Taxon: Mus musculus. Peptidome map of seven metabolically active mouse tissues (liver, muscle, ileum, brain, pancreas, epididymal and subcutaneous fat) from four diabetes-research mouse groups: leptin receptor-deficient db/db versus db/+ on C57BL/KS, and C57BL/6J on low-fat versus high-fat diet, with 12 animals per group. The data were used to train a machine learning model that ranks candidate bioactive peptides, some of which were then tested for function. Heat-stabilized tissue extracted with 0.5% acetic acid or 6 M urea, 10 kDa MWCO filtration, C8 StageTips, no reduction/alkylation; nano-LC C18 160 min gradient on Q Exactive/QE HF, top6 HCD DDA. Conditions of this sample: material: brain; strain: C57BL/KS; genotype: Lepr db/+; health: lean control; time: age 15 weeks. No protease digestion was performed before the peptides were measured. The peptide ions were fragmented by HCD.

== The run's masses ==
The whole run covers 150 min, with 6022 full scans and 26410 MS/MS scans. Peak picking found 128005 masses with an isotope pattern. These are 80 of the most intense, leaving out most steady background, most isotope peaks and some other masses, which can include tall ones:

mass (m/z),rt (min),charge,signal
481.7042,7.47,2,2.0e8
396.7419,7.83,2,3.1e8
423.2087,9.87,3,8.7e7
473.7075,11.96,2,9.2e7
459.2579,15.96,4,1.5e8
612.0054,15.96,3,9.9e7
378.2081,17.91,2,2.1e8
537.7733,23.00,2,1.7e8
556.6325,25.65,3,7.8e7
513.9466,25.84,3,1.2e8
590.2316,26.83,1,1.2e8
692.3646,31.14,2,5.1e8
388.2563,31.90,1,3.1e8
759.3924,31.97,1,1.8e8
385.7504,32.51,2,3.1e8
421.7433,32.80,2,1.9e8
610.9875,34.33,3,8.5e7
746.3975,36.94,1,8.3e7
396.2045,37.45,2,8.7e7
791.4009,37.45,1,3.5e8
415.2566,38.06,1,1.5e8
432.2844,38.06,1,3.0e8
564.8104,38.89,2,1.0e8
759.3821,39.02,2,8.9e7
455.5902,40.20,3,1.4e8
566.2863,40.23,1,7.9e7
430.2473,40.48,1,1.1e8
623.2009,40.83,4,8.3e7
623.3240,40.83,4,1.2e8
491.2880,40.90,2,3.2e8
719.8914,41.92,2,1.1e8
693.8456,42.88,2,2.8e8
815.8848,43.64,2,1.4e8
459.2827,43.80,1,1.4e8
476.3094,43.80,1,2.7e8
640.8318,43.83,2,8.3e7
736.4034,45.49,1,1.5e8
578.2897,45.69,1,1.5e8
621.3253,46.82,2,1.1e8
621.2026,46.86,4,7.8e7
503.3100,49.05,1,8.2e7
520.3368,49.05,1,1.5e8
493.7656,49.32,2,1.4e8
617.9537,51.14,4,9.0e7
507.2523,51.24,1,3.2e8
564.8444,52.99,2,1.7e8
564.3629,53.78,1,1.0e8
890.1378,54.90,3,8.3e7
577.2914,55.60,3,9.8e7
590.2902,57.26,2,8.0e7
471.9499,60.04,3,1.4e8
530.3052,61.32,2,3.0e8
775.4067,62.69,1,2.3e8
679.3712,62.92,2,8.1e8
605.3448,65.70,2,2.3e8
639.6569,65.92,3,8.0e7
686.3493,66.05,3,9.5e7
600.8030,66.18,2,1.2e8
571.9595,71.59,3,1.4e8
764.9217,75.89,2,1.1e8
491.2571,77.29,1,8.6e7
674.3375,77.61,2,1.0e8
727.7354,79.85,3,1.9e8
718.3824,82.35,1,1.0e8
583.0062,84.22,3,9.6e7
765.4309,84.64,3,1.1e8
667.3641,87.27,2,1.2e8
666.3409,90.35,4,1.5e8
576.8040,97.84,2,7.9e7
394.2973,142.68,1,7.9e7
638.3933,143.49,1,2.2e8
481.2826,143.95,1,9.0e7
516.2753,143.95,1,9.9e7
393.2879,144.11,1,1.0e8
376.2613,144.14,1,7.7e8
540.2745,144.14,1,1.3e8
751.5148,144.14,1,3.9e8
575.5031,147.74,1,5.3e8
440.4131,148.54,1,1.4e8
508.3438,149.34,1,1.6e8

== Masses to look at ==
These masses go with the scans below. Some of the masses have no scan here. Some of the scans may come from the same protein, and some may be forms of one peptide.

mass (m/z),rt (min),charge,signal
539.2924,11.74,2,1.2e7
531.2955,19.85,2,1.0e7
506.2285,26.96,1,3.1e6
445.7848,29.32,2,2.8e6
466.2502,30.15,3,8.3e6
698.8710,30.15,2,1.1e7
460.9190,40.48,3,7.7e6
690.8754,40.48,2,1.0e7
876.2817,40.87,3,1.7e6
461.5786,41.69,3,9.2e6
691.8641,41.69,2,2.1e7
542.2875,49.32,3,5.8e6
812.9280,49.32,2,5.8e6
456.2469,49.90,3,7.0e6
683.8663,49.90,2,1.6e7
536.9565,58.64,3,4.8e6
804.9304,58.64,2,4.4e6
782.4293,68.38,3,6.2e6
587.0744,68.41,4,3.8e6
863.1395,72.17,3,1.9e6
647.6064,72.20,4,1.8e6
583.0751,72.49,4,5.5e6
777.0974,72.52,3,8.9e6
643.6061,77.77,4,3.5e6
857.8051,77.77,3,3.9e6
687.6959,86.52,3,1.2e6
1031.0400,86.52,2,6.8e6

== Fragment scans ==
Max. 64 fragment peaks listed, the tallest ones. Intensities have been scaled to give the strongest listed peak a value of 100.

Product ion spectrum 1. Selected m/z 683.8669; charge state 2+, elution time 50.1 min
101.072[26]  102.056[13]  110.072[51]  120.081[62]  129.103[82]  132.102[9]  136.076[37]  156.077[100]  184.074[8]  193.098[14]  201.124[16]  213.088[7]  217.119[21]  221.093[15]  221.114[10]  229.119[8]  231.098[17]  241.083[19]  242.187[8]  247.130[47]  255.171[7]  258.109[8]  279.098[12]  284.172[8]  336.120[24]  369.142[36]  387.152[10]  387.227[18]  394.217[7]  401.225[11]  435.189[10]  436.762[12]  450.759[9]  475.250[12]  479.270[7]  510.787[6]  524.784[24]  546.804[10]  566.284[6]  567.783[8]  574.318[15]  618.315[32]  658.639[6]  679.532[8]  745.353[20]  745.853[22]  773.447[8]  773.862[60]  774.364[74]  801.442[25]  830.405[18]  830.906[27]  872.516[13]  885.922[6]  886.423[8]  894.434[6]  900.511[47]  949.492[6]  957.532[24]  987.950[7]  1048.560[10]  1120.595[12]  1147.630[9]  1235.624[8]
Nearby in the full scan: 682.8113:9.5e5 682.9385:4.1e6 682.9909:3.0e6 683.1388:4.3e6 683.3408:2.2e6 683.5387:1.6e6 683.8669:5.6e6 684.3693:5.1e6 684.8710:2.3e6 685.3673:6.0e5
Top hit: RKGMNTLVGYDL
Estimated probability: 0.90
Other candidates: none
From: Cytochrome c oxidase subunit 5A, mitochondrial (Cox5a, P12787)
Explained peaks: 132.10 = y1, 136.08 = imm Y, 229.12 = y2-H2O, 247.13 = y2, 336.12 = int. GYD, 401.23 = b7++, 435.19 = int. VGYD, 450.76 = b8++, 479.27 = b9++, 566.28 = y5, 618.32 = b11++, 773.45 = a7, 801.44 = b7, 872.52 = a8, 900.51 = b8, 957.53 = b9, 1120.60 = b10, 1235.62 = b11

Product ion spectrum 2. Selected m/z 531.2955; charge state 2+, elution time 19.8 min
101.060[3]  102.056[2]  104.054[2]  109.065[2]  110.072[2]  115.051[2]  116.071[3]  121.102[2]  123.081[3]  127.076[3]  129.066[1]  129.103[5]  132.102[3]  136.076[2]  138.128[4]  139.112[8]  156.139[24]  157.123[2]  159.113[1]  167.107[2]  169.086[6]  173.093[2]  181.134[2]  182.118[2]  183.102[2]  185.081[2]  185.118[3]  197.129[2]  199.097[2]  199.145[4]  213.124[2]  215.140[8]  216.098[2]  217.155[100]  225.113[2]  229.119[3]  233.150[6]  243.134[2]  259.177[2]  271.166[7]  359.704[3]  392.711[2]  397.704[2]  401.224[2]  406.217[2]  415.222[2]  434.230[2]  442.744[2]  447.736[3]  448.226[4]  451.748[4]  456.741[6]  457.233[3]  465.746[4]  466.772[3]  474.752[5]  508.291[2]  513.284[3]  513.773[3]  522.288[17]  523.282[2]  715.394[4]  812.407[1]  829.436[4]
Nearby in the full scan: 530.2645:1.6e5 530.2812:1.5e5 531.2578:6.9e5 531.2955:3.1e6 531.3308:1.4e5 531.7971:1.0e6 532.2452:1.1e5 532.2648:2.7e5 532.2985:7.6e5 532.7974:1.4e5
Top hit: ELRKGMNTL
Estimated probability: 0.99
Other candidates: none
From: Cytochrome c oxidase subunit 5A, mitochondrial (Cox5a, P12787)
Explained peaks: 102.06 = a1, 104.05 = imm M, 132.10 = y1, 215.14 = a2, 233.15 = y2, 243.13 = b2, 401.22 = y7-H2O++, 406.22 = b7-H2O++, 415.22 = b7++, 456.74 = b8-H2O++, 457.23 = b8-NH3++, 465.75 = b8++, 466.77 = y8++, 522.29 = p-H2O++, 715.39 = b6, 812.41 = b7-NH3, 829.44 = b7

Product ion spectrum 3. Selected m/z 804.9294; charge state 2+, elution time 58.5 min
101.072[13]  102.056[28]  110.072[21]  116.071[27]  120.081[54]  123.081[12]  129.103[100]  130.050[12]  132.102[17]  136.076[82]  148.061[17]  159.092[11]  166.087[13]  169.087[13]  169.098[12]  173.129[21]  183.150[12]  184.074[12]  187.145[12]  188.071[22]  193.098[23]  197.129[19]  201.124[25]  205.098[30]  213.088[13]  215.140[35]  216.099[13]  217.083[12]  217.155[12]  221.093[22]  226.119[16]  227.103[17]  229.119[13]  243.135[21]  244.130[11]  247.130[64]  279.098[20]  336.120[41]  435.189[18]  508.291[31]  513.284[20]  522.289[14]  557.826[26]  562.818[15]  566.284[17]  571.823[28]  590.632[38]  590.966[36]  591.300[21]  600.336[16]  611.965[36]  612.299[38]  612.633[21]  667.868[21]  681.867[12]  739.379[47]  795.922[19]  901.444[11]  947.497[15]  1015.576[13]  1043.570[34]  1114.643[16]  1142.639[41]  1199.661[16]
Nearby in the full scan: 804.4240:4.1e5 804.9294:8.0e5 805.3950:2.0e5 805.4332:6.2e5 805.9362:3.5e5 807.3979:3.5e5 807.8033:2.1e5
Compared with scan 1, the neutral mass is about 242.12 Da heavier. Recurring here: scan 1's y1, y2 and y5. Moved by the same mass, divided by the ion's charge: scan 1's b7 to 1043.57 (b9 here), b7++ to 522.29 (b9++ here), b8 to 1142.64 (b10 here), b8++ to 571.82 (b10++ here), b9 to 1199.66 (b11 here).
Top hit: ELRKGMNTLVGYDL
Estimated probability: 0.90
Other candidates: none
From: Cytochrome c oxidase subunit 5A, mitochondrial (Cox5a, P12787)
Explained peaks: 102.06 = a1, 132.10 = y1, 136.08 = imm Y, 215.14 = a2, 229.12 = y2-H2O, 243.14 = b2, 247.13 = y2, 336.12 = int. GYD, 435.19 = int. VGYD, 513.28 = b9-H2O++, 522.29 = b9++, 562.82 = b10-H2O++, 566.28 = y5, 571.82 = b10++, 600.34 = b11++, 681.87 = b12++, 739.38 = b13++, 795.92 = p-H2O++, 1015.58 = a9, 1043.57 = b9, 1114.64 = a10, 1142.64 = b10, 1199.66 = b11

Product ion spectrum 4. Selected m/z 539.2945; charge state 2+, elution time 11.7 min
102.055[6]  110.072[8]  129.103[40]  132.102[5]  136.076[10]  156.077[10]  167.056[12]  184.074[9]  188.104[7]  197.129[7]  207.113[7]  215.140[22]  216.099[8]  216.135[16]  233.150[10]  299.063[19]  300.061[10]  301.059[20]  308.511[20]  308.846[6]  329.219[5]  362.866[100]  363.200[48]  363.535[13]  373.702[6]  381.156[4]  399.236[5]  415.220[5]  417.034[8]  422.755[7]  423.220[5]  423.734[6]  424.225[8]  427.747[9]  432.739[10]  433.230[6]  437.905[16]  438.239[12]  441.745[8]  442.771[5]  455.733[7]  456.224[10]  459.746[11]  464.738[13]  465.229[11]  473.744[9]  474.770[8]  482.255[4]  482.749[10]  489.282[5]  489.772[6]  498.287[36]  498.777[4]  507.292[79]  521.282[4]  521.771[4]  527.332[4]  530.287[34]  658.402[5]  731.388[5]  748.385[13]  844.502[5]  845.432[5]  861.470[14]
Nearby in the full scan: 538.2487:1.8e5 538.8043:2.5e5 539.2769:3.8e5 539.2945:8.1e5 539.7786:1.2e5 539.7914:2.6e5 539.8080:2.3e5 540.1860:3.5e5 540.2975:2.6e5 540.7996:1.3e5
Compared with scan 2, the neutral mass is about 16.00 Da heavier. Recurring here: scan 2's y1 and y2. Shifted by that mass, divided by the ion's charge: scan 2's b6 to 731.39, b7 to 845.43, b7++ to 423.22, b8++ to 473.74, y8++ to 474.77.
Top hit: ELRKGM[Oxidation]NTL
Estimated probability: 0.99
Other candidates: none
From: Cytochrome c oxidase subunit 5A, mitochondrial (Cox5a, P12787)
Explained peaks: 102.06 = a1, 132.10 = y1, 215.14 = a2, 233.15 = y2, 399.24 = b3, 423.22 = b7++, 442.77 = y8-CH4SO++, 464.74 = b8-H2O++, 465.23 = b8-NH3++, 473.74 = b8++, 474.77 = y8++, 507.29 = p-CH4SO++, 527.33 = b4, 530.29 = p-H2O++, 731.39 = b6, 845.43 = b7

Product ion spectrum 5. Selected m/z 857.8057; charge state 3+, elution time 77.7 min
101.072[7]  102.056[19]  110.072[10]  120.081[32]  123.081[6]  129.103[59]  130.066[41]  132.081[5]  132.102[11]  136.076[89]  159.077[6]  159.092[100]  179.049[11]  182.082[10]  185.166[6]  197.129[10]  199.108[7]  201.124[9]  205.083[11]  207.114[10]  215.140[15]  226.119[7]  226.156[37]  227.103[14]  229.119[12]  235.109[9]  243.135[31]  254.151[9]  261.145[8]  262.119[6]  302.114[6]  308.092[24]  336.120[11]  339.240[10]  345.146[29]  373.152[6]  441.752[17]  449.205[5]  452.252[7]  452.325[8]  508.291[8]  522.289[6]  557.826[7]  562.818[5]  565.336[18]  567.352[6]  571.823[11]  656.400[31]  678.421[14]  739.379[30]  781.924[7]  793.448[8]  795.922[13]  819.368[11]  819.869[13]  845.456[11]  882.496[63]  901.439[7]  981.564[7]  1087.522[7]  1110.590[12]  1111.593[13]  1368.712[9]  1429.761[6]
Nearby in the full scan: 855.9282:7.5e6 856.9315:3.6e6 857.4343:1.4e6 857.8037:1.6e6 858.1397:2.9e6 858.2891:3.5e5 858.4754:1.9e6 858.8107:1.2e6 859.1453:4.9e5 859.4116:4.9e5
Compared with scan 3, this peptide measures about 962.55 Da heavier. Recurring here: that scan's b2, b9++, b10++ and b13++.
Top hit: ELRKGMNTLVGYDLVPEPKIIDA
Estimated probability: 0.90
Other candidates: none
From: Cytochrome c oxidase subunit 5A, mitochondrial (Cox5a, P12787)
Explained peaks: 102.06 = a1, 136.08 = imm Y, 205.08 = y2, 215.14 = a2, 243.14 = b2, 336.12 = int. GYD, 339.24 = int. PKI, 441.75 = y8++, 449.21 = int. GYDL, 452.25 = int. PEPK, 452.33 = int. PKII, 522.29 = b9++, 562.82 = b10-H2O++, 565.34 = int. PEPKI, 567.35 = int. PKIID, 571.82 = b10++, 656.40 = y6, 678.42 = int. PEPKII, 739.38 = b13++, 795.92 = b14++, 845.46 = b15++, 882.50 = y8, 981.56 = y9, 1429.76 = y13

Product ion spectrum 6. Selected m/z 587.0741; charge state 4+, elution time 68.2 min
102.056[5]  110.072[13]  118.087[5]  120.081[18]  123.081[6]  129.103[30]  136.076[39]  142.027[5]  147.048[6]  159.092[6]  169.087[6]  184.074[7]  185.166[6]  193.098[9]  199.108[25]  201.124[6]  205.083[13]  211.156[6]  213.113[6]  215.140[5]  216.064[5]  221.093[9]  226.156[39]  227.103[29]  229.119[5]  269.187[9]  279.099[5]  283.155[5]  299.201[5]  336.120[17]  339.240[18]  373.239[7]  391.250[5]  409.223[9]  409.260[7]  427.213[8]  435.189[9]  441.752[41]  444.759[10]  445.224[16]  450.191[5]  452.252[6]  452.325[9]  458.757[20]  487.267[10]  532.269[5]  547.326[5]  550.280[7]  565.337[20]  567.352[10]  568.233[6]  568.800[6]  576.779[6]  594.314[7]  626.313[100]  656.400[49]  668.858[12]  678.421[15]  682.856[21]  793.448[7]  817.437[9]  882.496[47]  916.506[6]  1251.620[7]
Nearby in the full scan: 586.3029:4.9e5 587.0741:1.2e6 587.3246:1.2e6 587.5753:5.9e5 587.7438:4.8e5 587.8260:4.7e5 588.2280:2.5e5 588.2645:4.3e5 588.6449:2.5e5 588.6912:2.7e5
Against scan 5, this peptide measures about 226.13 Da lighter. The peaks in common include that scan's y2, y6, y8 and y8++. Moved by the same mass, divided by the ion's charge: that scan's b9++ to 409.22 (b7++ here), b10++ to 458.76 (b8++ here), b13++ to 626.31 (b11++ here), b14++ to 682.86 (b12++ here).
Top hit: RKGM[Oxidation]NTLVGYDLVPEPKIIDA
Estimated probability: 0.90
Other candidates: none
From: Cytochrome c oxidase subunit 5A, mitochondrial (Cox5a, P12787)
Explained peaks: 102.06 = imm E, 136.08 = imm Y, 193.10 = int. GY-CO, 199.11 = int. PE-CO, 201.12 = int. DL-CO, 205.08 = y2, 215.14 = int. TL, 221.09 = int. GY, 226.16 = int. PK, 227.10 = int. PE, 229.12 = int. DL, 279.10 = int. YD, 336.12 = int. GYD, 339.24 = int. PKI, 409.22 = b7++, 435.19 = int. VGYD, 441.75 = y8++, 452.25 = int. PEPK, 452.33 = int. PKII, 458.76 = b8++, 487.27 = b9++, 565.34 = int. PEPKI, 567.35 = int. PKIID, 568.80 = b10++, 626.31 = b11++, 656.40 = y6, 678.42 = int. PEPKII, 682.86 = b12++, 817.44 = b7, 882.50 = y8, 916.51 = b8, 1251.62 = b11

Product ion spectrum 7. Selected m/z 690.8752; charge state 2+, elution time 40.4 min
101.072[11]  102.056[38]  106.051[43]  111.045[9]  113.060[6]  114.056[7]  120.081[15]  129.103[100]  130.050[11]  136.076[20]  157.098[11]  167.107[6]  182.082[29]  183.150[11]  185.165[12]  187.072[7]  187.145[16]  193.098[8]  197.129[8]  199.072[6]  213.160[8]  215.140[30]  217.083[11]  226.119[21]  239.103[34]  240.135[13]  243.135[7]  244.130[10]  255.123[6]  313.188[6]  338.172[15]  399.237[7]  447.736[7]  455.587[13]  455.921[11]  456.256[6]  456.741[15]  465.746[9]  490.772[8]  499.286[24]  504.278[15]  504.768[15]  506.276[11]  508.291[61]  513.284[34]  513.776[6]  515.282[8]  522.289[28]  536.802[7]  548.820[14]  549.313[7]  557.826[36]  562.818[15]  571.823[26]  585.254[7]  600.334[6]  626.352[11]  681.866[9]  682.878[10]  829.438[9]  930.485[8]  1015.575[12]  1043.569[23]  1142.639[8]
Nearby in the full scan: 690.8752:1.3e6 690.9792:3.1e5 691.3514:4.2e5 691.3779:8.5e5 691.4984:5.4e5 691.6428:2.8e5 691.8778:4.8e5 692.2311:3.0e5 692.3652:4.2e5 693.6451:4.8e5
Compared with scan 3, this peptide measures about 228.11 Da lighter. The peaks in common include that scan's b2, b9, b9++, b10, b10++ and b11++. Shifted by that mass: scan 3's y5 to 338.17 (y3 here).
Top hit: ELRKGMNTLVGY
Estimated probability: 0.99
Other candidates: none
From: Cytochrome c oxidase subunit 5A, mitochondrial (Cox5a, P12787)
Explained peaks: 102.06 = a1, 136.08 = imm Y, 182.08 = y1, 215.14 = a2, 239.10 = y2, 243.14 = b2, 338.17 = y3, 399.24 = b3, 456.74 = b8-H2O++, 465.75 = b8++, 513.28 = b9-H2O++, 513.78 = b9-NH3++, 522.29 = b9++, 562.82 = b10-H2O++, 571.82 = b10++, 600.33 = b11++, 626.35 = y11++, 681.87 = p-H2O++, 829.44 = b7, 930.49 = b8, 1015.58 = a9, 1043.57 = b9, 1142.64 = b10

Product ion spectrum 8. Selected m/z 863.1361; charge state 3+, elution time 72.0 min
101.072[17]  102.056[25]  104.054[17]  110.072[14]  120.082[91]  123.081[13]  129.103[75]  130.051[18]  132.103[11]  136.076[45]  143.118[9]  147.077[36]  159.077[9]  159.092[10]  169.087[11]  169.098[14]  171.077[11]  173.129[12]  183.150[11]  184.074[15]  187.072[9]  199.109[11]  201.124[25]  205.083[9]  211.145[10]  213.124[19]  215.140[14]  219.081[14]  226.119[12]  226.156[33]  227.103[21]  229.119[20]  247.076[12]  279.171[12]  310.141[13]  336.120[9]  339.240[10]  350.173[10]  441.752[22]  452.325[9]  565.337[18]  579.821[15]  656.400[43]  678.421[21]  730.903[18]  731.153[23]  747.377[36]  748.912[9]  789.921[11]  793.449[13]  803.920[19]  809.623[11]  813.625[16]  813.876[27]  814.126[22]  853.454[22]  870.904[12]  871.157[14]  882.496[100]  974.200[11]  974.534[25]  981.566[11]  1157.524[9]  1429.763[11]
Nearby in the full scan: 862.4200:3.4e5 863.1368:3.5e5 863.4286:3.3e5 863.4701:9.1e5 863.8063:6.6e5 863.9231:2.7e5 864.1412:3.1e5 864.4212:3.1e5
Compared with scan 5, this peptide measures about 15.99 Da heavier. Shared peaks include that scan's y2, y6, y8, y8++, y9 and y13. Shifted by that mass, divided by the ion's charge: scan 5's b10++ to 579.82, b13++ to 747.38, b14++ to 803.92, b15++ to 853.45.
Top hit: ELRKGM[Oxidation]NTLVGYDLVPEPKIIDA
Estimated probability: 0.90
Other candidates: none
From: Cytochrome c oxidase subunit 5A, mitochondrial (Cox5a, P12787)
Explained peaks: 102.06 = a1, 104.05 = imm M, 136.08 = imm Y, 187.07 = y2-H2O, 205.08 = y2, 215.14 = a2, 336.12 = int. GYD, 339.24 = int. PKI, 441.75 = y8++, 452.33 = int. PKII, 565.34 = int. PEPKI, 579.82 = b10++, 656.40 = y6, 678.42 = int. PEPKII, 747.38 = b13++, 803.92 = b14++, 853.45 = b15++, 882.50 = y8, 981.57 = y9, 1429.76 = y13

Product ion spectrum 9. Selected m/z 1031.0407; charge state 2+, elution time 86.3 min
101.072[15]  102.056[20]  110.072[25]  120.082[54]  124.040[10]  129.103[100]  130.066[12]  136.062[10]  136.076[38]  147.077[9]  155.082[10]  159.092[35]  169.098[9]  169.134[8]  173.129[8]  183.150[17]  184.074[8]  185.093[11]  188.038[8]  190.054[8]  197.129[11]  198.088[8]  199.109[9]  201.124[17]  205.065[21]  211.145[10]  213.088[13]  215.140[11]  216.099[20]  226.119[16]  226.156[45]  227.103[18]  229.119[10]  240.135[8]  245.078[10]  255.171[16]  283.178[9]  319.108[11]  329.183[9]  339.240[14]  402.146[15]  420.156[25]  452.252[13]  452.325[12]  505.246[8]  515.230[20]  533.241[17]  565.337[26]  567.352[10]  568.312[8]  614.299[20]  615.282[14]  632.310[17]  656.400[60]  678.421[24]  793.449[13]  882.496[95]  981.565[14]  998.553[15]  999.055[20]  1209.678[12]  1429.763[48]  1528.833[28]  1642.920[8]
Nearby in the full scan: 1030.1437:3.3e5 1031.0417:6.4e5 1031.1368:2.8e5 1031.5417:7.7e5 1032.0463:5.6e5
Relative to scan 6, the neutral mass is about 284.20 Da lighter. The peaks in common include scan 6's y6 and y8. Moved by the same mass: scan 6's b7 to 533.24 (b5 here), b8 to 632.31 (b6 here).
Top hit: GM[Oxidation]NTLVGYDLVPEPKIIDA
Estimated probability: 0.99
Other candidates: none
From: Cytochrome c oxidase subunit 5A, mitochondrial (Cox5a, P12787)
Explained peaks: 102.06 = imm E, 136.08 = imm Y, 205.07 = b2, 319.11 = b3, 329.18 = int. NTL, 339.24 = int. PKI, 402.15 = b4-H2O, 420.16 = b4, 452.25 = int. PEPK, 452.33 = int. PKII, 505.25 = a5, 515.23 = b5-H2O, 533.24 = b5, 565.34 = int. PEPKI, 567.35 = int. PKIID, 568.31 = b6-CH4SO, 614.30 = b6-H2O, 615.28 = b6-NH3, 632.31 = b6, 656.40 = y6, 678.42 = int. PEPKII, 882.50 = y8, 981.57 = y9, 1209.68 = y11, 1429.76 = y13, 1528.83 = y14

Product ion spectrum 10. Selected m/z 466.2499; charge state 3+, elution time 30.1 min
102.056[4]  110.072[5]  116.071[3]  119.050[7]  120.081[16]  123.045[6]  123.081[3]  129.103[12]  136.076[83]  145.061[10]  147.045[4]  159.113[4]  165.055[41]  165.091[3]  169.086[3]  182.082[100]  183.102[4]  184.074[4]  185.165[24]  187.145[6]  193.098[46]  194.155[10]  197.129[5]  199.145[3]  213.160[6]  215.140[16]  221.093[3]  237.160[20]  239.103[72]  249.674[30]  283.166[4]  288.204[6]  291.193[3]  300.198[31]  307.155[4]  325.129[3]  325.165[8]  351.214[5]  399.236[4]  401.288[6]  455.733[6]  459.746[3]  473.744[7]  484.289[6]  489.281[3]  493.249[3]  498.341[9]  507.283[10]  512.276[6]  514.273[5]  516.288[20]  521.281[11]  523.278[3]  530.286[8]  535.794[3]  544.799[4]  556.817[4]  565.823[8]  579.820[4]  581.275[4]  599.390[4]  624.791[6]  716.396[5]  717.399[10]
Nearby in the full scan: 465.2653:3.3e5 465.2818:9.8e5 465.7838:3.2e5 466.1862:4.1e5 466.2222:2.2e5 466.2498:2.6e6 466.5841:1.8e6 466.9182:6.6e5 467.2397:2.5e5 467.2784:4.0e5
Against scan 7, this peptide measures about 15.99 Da heavier. Shared peaks include that scan's b3, y1 and y2. Moved by the same mass, divided by the ion's charge: that scan's b8++ to 473.74, b9++ to 530.29, b10++ to 579.82.
Top hit: ELRKGM[Oxidation]NTLVGY
Estimated probability: 0.90
Other candidates: none
From: Cytochrome c oxidase subunit 5A, mitochondrial (Cox5a, P12787)
Explained peaks: 102.06 = a1, 136.08 = imm Y, 182.08 = y1, 215.14 = a2, 221.09 = y2-H2O, 239.10 = y2, 399.24 = b3, 473.74 = b8++, 521.28 = b9-H2O++, 530.29 = b9++, 579.82 = b10++

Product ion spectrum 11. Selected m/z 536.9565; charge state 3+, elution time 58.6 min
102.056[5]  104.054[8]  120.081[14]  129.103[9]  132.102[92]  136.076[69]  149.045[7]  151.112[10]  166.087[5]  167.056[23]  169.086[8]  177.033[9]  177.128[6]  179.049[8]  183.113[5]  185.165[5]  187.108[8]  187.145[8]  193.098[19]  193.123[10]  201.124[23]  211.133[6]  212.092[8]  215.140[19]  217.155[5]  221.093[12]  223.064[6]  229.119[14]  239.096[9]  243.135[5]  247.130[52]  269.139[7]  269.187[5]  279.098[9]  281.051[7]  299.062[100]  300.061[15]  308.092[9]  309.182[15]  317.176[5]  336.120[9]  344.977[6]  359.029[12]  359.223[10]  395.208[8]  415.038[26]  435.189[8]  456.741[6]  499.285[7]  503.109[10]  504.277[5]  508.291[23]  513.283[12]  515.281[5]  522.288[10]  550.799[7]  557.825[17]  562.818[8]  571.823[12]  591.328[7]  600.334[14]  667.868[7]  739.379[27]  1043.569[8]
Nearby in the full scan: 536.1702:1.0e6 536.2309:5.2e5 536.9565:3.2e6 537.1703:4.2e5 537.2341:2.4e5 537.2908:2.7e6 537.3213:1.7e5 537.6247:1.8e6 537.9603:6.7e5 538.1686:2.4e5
The same neutral mass as scan 3, at another charge and at about the same time. Shared peaks include that scan's b2, b9, b9++, b10++, b11++, b13++, y1 and y2.
Top hit: ELRKGMNTLVGYDL
Estimated probability: 0.90
Other candidates: none
From: Cytochrome c oxidase subunit 5A, mitochondrial (Cox5a, P12787)
Explained peaks: 102.06 = a1, 104.05 = imm M, 132.10 = y1, 136.08 = imm Y, 215.14 = a2, 229.12 = y2-H2O, 243.14 = b2, 247.13 = y2, 336.12 = int. GYD, 435.19 = int. VGYD, 456.74 = b8-H2O++, 513.28 = b9-H2O++, 522.29 = b9++, 562.82 = b10-H2O++, 571.82 = b10++, 591.33 = b11-H2O++, 600.33 = b11++, 739.38 = b13++, 1043.57 = b9

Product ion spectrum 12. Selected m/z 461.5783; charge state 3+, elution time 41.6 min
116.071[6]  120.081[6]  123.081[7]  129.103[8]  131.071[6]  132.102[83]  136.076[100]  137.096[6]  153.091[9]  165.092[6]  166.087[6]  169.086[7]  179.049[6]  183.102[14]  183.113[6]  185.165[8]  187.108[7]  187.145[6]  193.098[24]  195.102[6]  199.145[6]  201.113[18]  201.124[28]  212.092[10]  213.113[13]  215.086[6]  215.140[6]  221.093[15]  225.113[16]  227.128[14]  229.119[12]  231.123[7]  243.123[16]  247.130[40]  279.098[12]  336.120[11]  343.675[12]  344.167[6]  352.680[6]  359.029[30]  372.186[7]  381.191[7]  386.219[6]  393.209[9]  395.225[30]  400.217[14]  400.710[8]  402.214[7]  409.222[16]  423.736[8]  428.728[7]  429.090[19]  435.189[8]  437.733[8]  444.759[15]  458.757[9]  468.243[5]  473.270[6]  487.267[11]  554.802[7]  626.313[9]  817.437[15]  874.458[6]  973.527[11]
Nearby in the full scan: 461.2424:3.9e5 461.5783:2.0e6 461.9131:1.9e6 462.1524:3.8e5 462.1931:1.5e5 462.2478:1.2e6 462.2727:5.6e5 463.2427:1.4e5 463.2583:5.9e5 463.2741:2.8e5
Relative to scan 1, the neutral mass is about 15.99 Da heavier. The peaks in common include that scan's y1 and y2. Moved by the same mass, divided by the ion's charge: scan 1's b7 to 817.44, b7++ to 409.22, b8++ to 458.76, b9 to 973.53, b9++ to 487.27.
Top hit: RKGM[Oxidation]NTLVGYDL
Estimated probability: 0.99
Other candidates: none
From: Cytochrome c oxidase subunit 5A, mitochondrial (Cox5a, P12787)
Explained peaks: 132.10 = y1, 136.08 = imm Y, 187.15 = int. TL-CO, 193.10 = int. GY-CO, 215.14 = int. TL, 221.09 = int. GY, 229.12 = y2-H2O, 247.13 = y2, 279.10 = int. YD, 336.12 = int. GYD, 343.68 = b6-H2O++, 344.17 = b6-NH3++, 352.68 = b6++, 400.22 = b7-H2O++, 400.71 = b7-NH3++, 409.22 = b7++, 435.19 = int. VGYD, 458.76 = b8++, 487.27 = b9++, 626.31 = b11++, 817.44 = b7, 973.53 = b9

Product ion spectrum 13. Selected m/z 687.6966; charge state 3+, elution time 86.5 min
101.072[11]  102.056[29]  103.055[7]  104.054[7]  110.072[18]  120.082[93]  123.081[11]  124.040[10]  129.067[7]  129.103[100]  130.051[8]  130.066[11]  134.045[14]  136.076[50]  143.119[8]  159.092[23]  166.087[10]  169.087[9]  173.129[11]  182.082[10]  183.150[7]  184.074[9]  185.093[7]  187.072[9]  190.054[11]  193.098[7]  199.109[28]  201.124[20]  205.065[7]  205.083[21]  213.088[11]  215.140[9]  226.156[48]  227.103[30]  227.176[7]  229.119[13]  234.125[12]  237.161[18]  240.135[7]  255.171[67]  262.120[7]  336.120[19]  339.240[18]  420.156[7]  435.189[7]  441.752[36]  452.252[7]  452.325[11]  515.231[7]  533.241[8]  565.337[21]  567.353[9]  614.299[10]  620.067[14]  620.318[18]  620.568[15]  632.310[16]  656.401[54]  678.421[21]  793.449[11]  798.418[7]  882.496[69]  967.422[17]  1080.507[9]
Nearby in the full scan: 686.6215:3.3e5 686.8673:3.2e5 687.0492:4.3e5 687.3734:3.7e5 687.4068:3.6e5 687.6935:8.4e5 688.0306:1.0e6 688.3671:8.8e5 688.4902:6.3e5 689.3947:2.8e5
The same neutral mass as scan 9, in a different charge state and at about the same time. Recurring here: that scan's b2, b4, b5, b6, y6 and y8.
Top hit: GM[Oxidation]NTLVGYDLVPEPKIIDA
Estimated probability: 0.99
Other candidates: none
From: Cytochrome c oxidase subunit 5A, mitochondrial (Cox5a, P12787)
Explained peaks: 102.06 = imm E, 104.05 = imm M, 136.08 = imm Y, 187.07 = y2-H2O, 205.07 = b2, 205.08 = y2, 336.12 = int. GYD, 339.24 = int. PKI, 420.16 = b4, 435.19 = int. VGYD, 441.75 = y8++, 452.25 = int. PEPK, 452.33 = int. PKII, 515.23 = b5-H2O, 533.24 = b5, 565.34 = int. PEPKI, 567.35 = int. PKIID, 614.30 = b6-H2O, 632.31 = b6, 656.40 = y6, 678.42 = int. PEPKII, 882.50 = y8, 967.42 = b9, 1080.51 = b10

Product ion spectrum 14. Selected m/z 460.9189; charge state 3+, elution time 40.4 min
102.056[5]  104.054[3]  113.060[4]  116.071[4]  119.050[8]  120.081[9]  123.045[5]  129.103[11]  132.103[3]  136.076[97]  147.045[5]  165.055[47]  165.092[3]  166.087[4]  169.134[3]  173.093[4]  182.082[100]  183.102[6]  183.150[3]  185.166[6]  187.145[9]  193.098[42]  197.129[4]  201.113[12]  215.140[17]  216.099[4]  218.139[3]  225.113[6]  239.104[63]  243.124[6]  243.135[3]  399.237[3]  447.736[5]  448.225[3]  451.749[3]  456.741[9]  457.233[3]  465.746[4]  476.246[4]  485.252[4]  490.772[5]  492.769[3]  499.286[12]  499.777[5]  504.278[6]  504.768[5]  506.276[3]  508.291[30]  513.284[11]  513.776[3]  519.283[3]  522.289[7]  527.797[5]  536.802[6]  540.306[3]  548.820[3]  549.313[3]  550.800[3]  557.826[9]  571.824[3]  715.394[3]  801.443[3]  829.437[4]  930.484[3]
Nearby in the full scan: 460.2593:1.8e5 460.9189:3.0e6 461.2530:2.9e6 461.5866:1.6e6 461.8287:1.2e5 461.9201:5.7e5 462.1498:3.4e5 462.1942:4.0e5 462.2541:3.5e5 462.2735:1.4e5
Same neutral mass as scan 7, in a different charge state and at about the same time. Recurring here: scan 7's b3, b7, b8, b8++, b9++, b10++, y1 and y2.
Top hit: ELRKGMNTLVGY
Estimated probability: 0.99
Other candidates: none
From: Cytochrome c oxidase subunit 5A, mitochondrial (Cox5a, P12787)
Explained peaks: 102.06 = a1, 104.05 = imm M, 136.08 = imm Y, 182.08 = y1, 215.14 = a2, 216.10 = int. NT, 239.10 = y2, 243.14 = b2, 399.24 = b3, 456.74 = b8-H2O++, 457.23 = b8-NH3++, 465.75 = b8++, 513.28 = b9-H2O++, 513.78 = b9-NH3++, 522.29 = b9++, 571.82 = b10++, 715.39 = b6, 801.44 = a7, 829.44 = b7, 930.48 = b8

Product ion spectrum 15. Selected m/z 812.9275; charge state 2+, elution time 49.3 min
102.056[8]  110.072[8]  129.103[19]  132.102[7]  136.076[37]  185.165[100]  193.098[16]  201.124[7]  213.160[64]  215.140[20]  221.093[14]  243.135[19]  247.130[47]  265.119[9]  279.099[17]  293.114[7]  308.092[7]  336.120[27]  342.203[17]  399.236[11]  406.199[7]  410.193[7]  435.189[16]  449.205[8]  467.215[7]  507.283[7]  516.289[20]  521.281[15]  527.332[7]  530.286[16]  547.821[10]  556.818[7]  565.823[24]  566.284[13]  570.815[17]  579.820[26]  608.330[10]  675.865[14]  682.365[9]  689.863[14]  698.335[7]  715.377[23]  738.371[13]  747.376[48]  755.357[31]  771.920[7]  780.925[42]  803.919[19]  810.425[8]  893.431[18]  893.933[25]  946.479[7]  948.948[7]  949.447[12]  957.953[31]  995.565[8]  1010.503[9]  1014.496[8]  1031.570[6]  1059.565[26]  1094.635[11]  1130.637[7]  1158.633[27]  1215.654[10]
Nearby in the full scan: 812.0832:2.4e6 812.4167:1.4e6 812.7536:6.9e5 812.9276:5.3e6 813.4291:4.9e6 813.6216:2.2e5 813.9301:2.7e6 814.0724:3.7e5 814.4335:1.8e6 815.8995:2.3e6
Compared with scan 11, the neutral mass is about 15.99 Da heavier. Shared peaks include that scan's b2, y1 and y2. Shifted by that mass, divided by the ion's charge: scan 11's b9 to 1059.57, b9++ to 530.29, b10++ to 579.82, b11++ to 608.33, b13++ to 747.38.
Top hit: ELRKGM[Oxidation]NTLVGYDL
Estimated probability: 0.99
Other candidates: none
From: Cytochrome c oxidase subunit 5A, mitochondrial (Cox5a, P12787)
Explained peaks: 102.06 = a1, 132.10 = y1, 136.08 = imm Y, 215.14 = a2, 243.14 = b2, 247.13 = y2, 336.12 = int. GYD, 399.24 = b3, 410.19 = y3, 435.19 = int. VGYD, 449.21 = y4-H2O, 467.22 = y4, 521.28 = b9-H2O++, 527.33 = b4, 530.29 = b9++, 566.28 = y5, 570.82 = b10-H2O++, 579.82 = b10++, 608.33 = b11++, 689.86 = b12++, 738.37 = b13-H2O++, 747.38 = b13++, 780.93 = p-CH4SO++, 803.92 = p-H2O++, 946.48 = b8, 995.57 = b9-CH4SO, 1031.57 = a9, 1059.57 = b9, 1094.64 = b10-CH4SO, 1130.64 = a10, 1158.63 = b10, 1215.65 = b11

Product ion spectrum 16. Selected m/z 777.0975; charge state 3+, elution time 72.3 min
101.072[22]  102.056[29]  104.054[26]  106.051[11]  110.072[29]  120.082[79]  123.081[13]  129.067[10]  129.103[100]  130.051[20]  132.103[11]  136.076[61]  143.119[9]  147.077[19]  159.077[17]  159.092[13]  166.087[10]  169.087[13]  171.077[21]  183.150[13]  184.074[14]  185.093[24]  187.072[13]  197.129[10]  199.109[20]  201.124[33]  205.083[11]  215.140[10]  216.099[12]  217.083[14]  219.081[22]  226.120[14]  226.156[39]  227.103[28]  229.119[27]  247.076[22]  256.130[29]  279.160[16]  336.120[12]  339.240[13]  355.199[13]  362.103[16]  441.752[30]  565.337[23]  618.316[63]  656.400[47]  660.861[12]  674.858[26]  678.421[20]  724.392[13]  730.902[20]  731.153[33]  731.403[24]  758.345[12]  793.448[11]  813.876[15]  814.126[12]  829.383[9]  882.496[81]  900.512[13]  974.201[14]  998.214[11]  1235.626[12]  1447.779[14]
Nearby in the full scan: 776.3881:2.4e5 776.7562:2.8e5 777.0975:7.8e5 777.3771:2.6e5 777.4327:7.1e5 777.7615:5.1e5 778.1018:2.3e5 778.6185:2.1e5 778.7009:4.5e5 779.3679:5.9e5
Against scan 6, the neutral mass is about 16.00 Da lighter. Recurring here: scan 6's y2, y6, y8 and y8++. Shifted by that mass, divided by the ion's charge: scan 6's b8 to 900.51, b11 to 1235.63, b11++ to 618.32, b12++ to 674.86.
Top hit: RKGMNTLVGYDLVPEPKIIDA
Estimated probability: 0.90
Other candidates: none
From: Cytochrome c oxidase subunit 5A, mitochondrial (Cox5a, P12787)
Explained peaks: 102.06 = imm E, 104.05 = imm M, 136.08 = imm Y, 187.07 = y2-H2O, 205.08 = y2, 336.12 = int. GYD, 339.24 = int. PKI, 355.20 = int. EPK, 441.75 = y8++, 565.34 = int. PEPKI, 618.32 = b11++, 656.40 = y6, 674.86 = b12++, 678.42 = int. PEPKII, 724.39 = b13++, 882.50 = y8, 900.51 = b8, 1235.63 = b11, 1447.78 = b13

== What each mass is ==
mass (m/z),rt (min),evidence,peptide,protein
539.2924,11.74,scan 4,ELRKGM[Oxidation]NTL,Cox5a
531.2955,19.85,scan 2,ELRKGMNTL,Cox5a
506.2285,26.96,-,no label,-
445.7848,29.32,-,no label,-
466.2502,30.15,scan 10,ELRKGM[Oxidation]NTLVGY,Cox5a
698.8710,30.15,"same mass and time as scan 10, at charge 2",ELRKGM[Oxidation]NTLVGY,Cox5a
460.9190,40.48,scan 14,ELRKGMNTLVGY,Cox5a
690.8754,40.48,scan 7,ELRKGMNTLVGY,Cox5a
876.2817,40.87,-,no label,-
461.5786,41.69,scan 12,RKGM[Oxidation]NTLVGYDL,Cox5a
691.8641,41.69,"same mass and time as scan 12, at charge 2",RKGM[Oxidation]NTLVGYDL,Cox5a
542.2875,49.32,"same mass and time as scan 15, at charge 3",ELRKGM[Oxidation]NTLVGYDL,Cox5a
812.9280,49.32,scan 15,ELRKGM[Oxidation]NTLVGYDL,Cox5a
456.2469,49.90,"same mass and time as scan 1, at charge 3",RKGMNTLVGYDL,Cox5a
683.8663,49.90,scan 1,RKGMNTLVGYDL,Cox5a
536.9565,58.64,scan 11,ELRKGMNTLVGYDL,Cox5a
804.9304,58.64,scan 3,ELRKGMNTLVGYDL,Cox5a
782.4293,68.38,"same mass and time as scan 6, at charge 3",RKGM[Oxidation]NTLVGYDLVPEPKIIDA,Cox5a
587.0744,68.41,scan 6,RKGM[Oxidation]NTLVGYDLVPEPKIIDA,Cox5a
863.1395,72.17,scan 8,ELRKGM[Oxidation]NTLVGYDLVPEPKIIDA,Cox5a
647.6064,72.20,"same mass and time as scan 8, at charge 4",ELRKGM[Oxidation]NTLVGYDLVPEPKIIDA,Cox5a
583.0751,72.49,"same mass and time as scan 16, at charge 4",RKGMNTLVGYDLVPEPKIIDA,Cox5a
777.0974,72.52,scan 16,RKGMNTLVGYDLVPEPKIIDA,Cox5a
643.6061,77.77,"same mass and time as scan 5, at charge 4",ELRKGMNTLVGYDLVPEPKIIDA,Cox5a
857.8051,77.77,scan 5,ELRKGMNTLVGYDLVPEPKIIDA,Cox5a
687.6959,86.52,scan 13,GM[Oxidation]NTLVGYDLVPEPKIIDA,Cox5a
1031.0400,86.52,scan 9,GM[Oxidation]NTLVGYDLVPEPKIIDA,Cox5a

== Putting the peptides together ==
- Scans 1, 2, 3, 4, 5, 6, 7, 8, 9, 10, 11, 12, 13, 14, 15 and 16: 7 peptides of Cytochrome c oxidase subunit 5A, mitochondrial (Cox5a, P12787). These scans cover residues 65-87 of its 146 residues.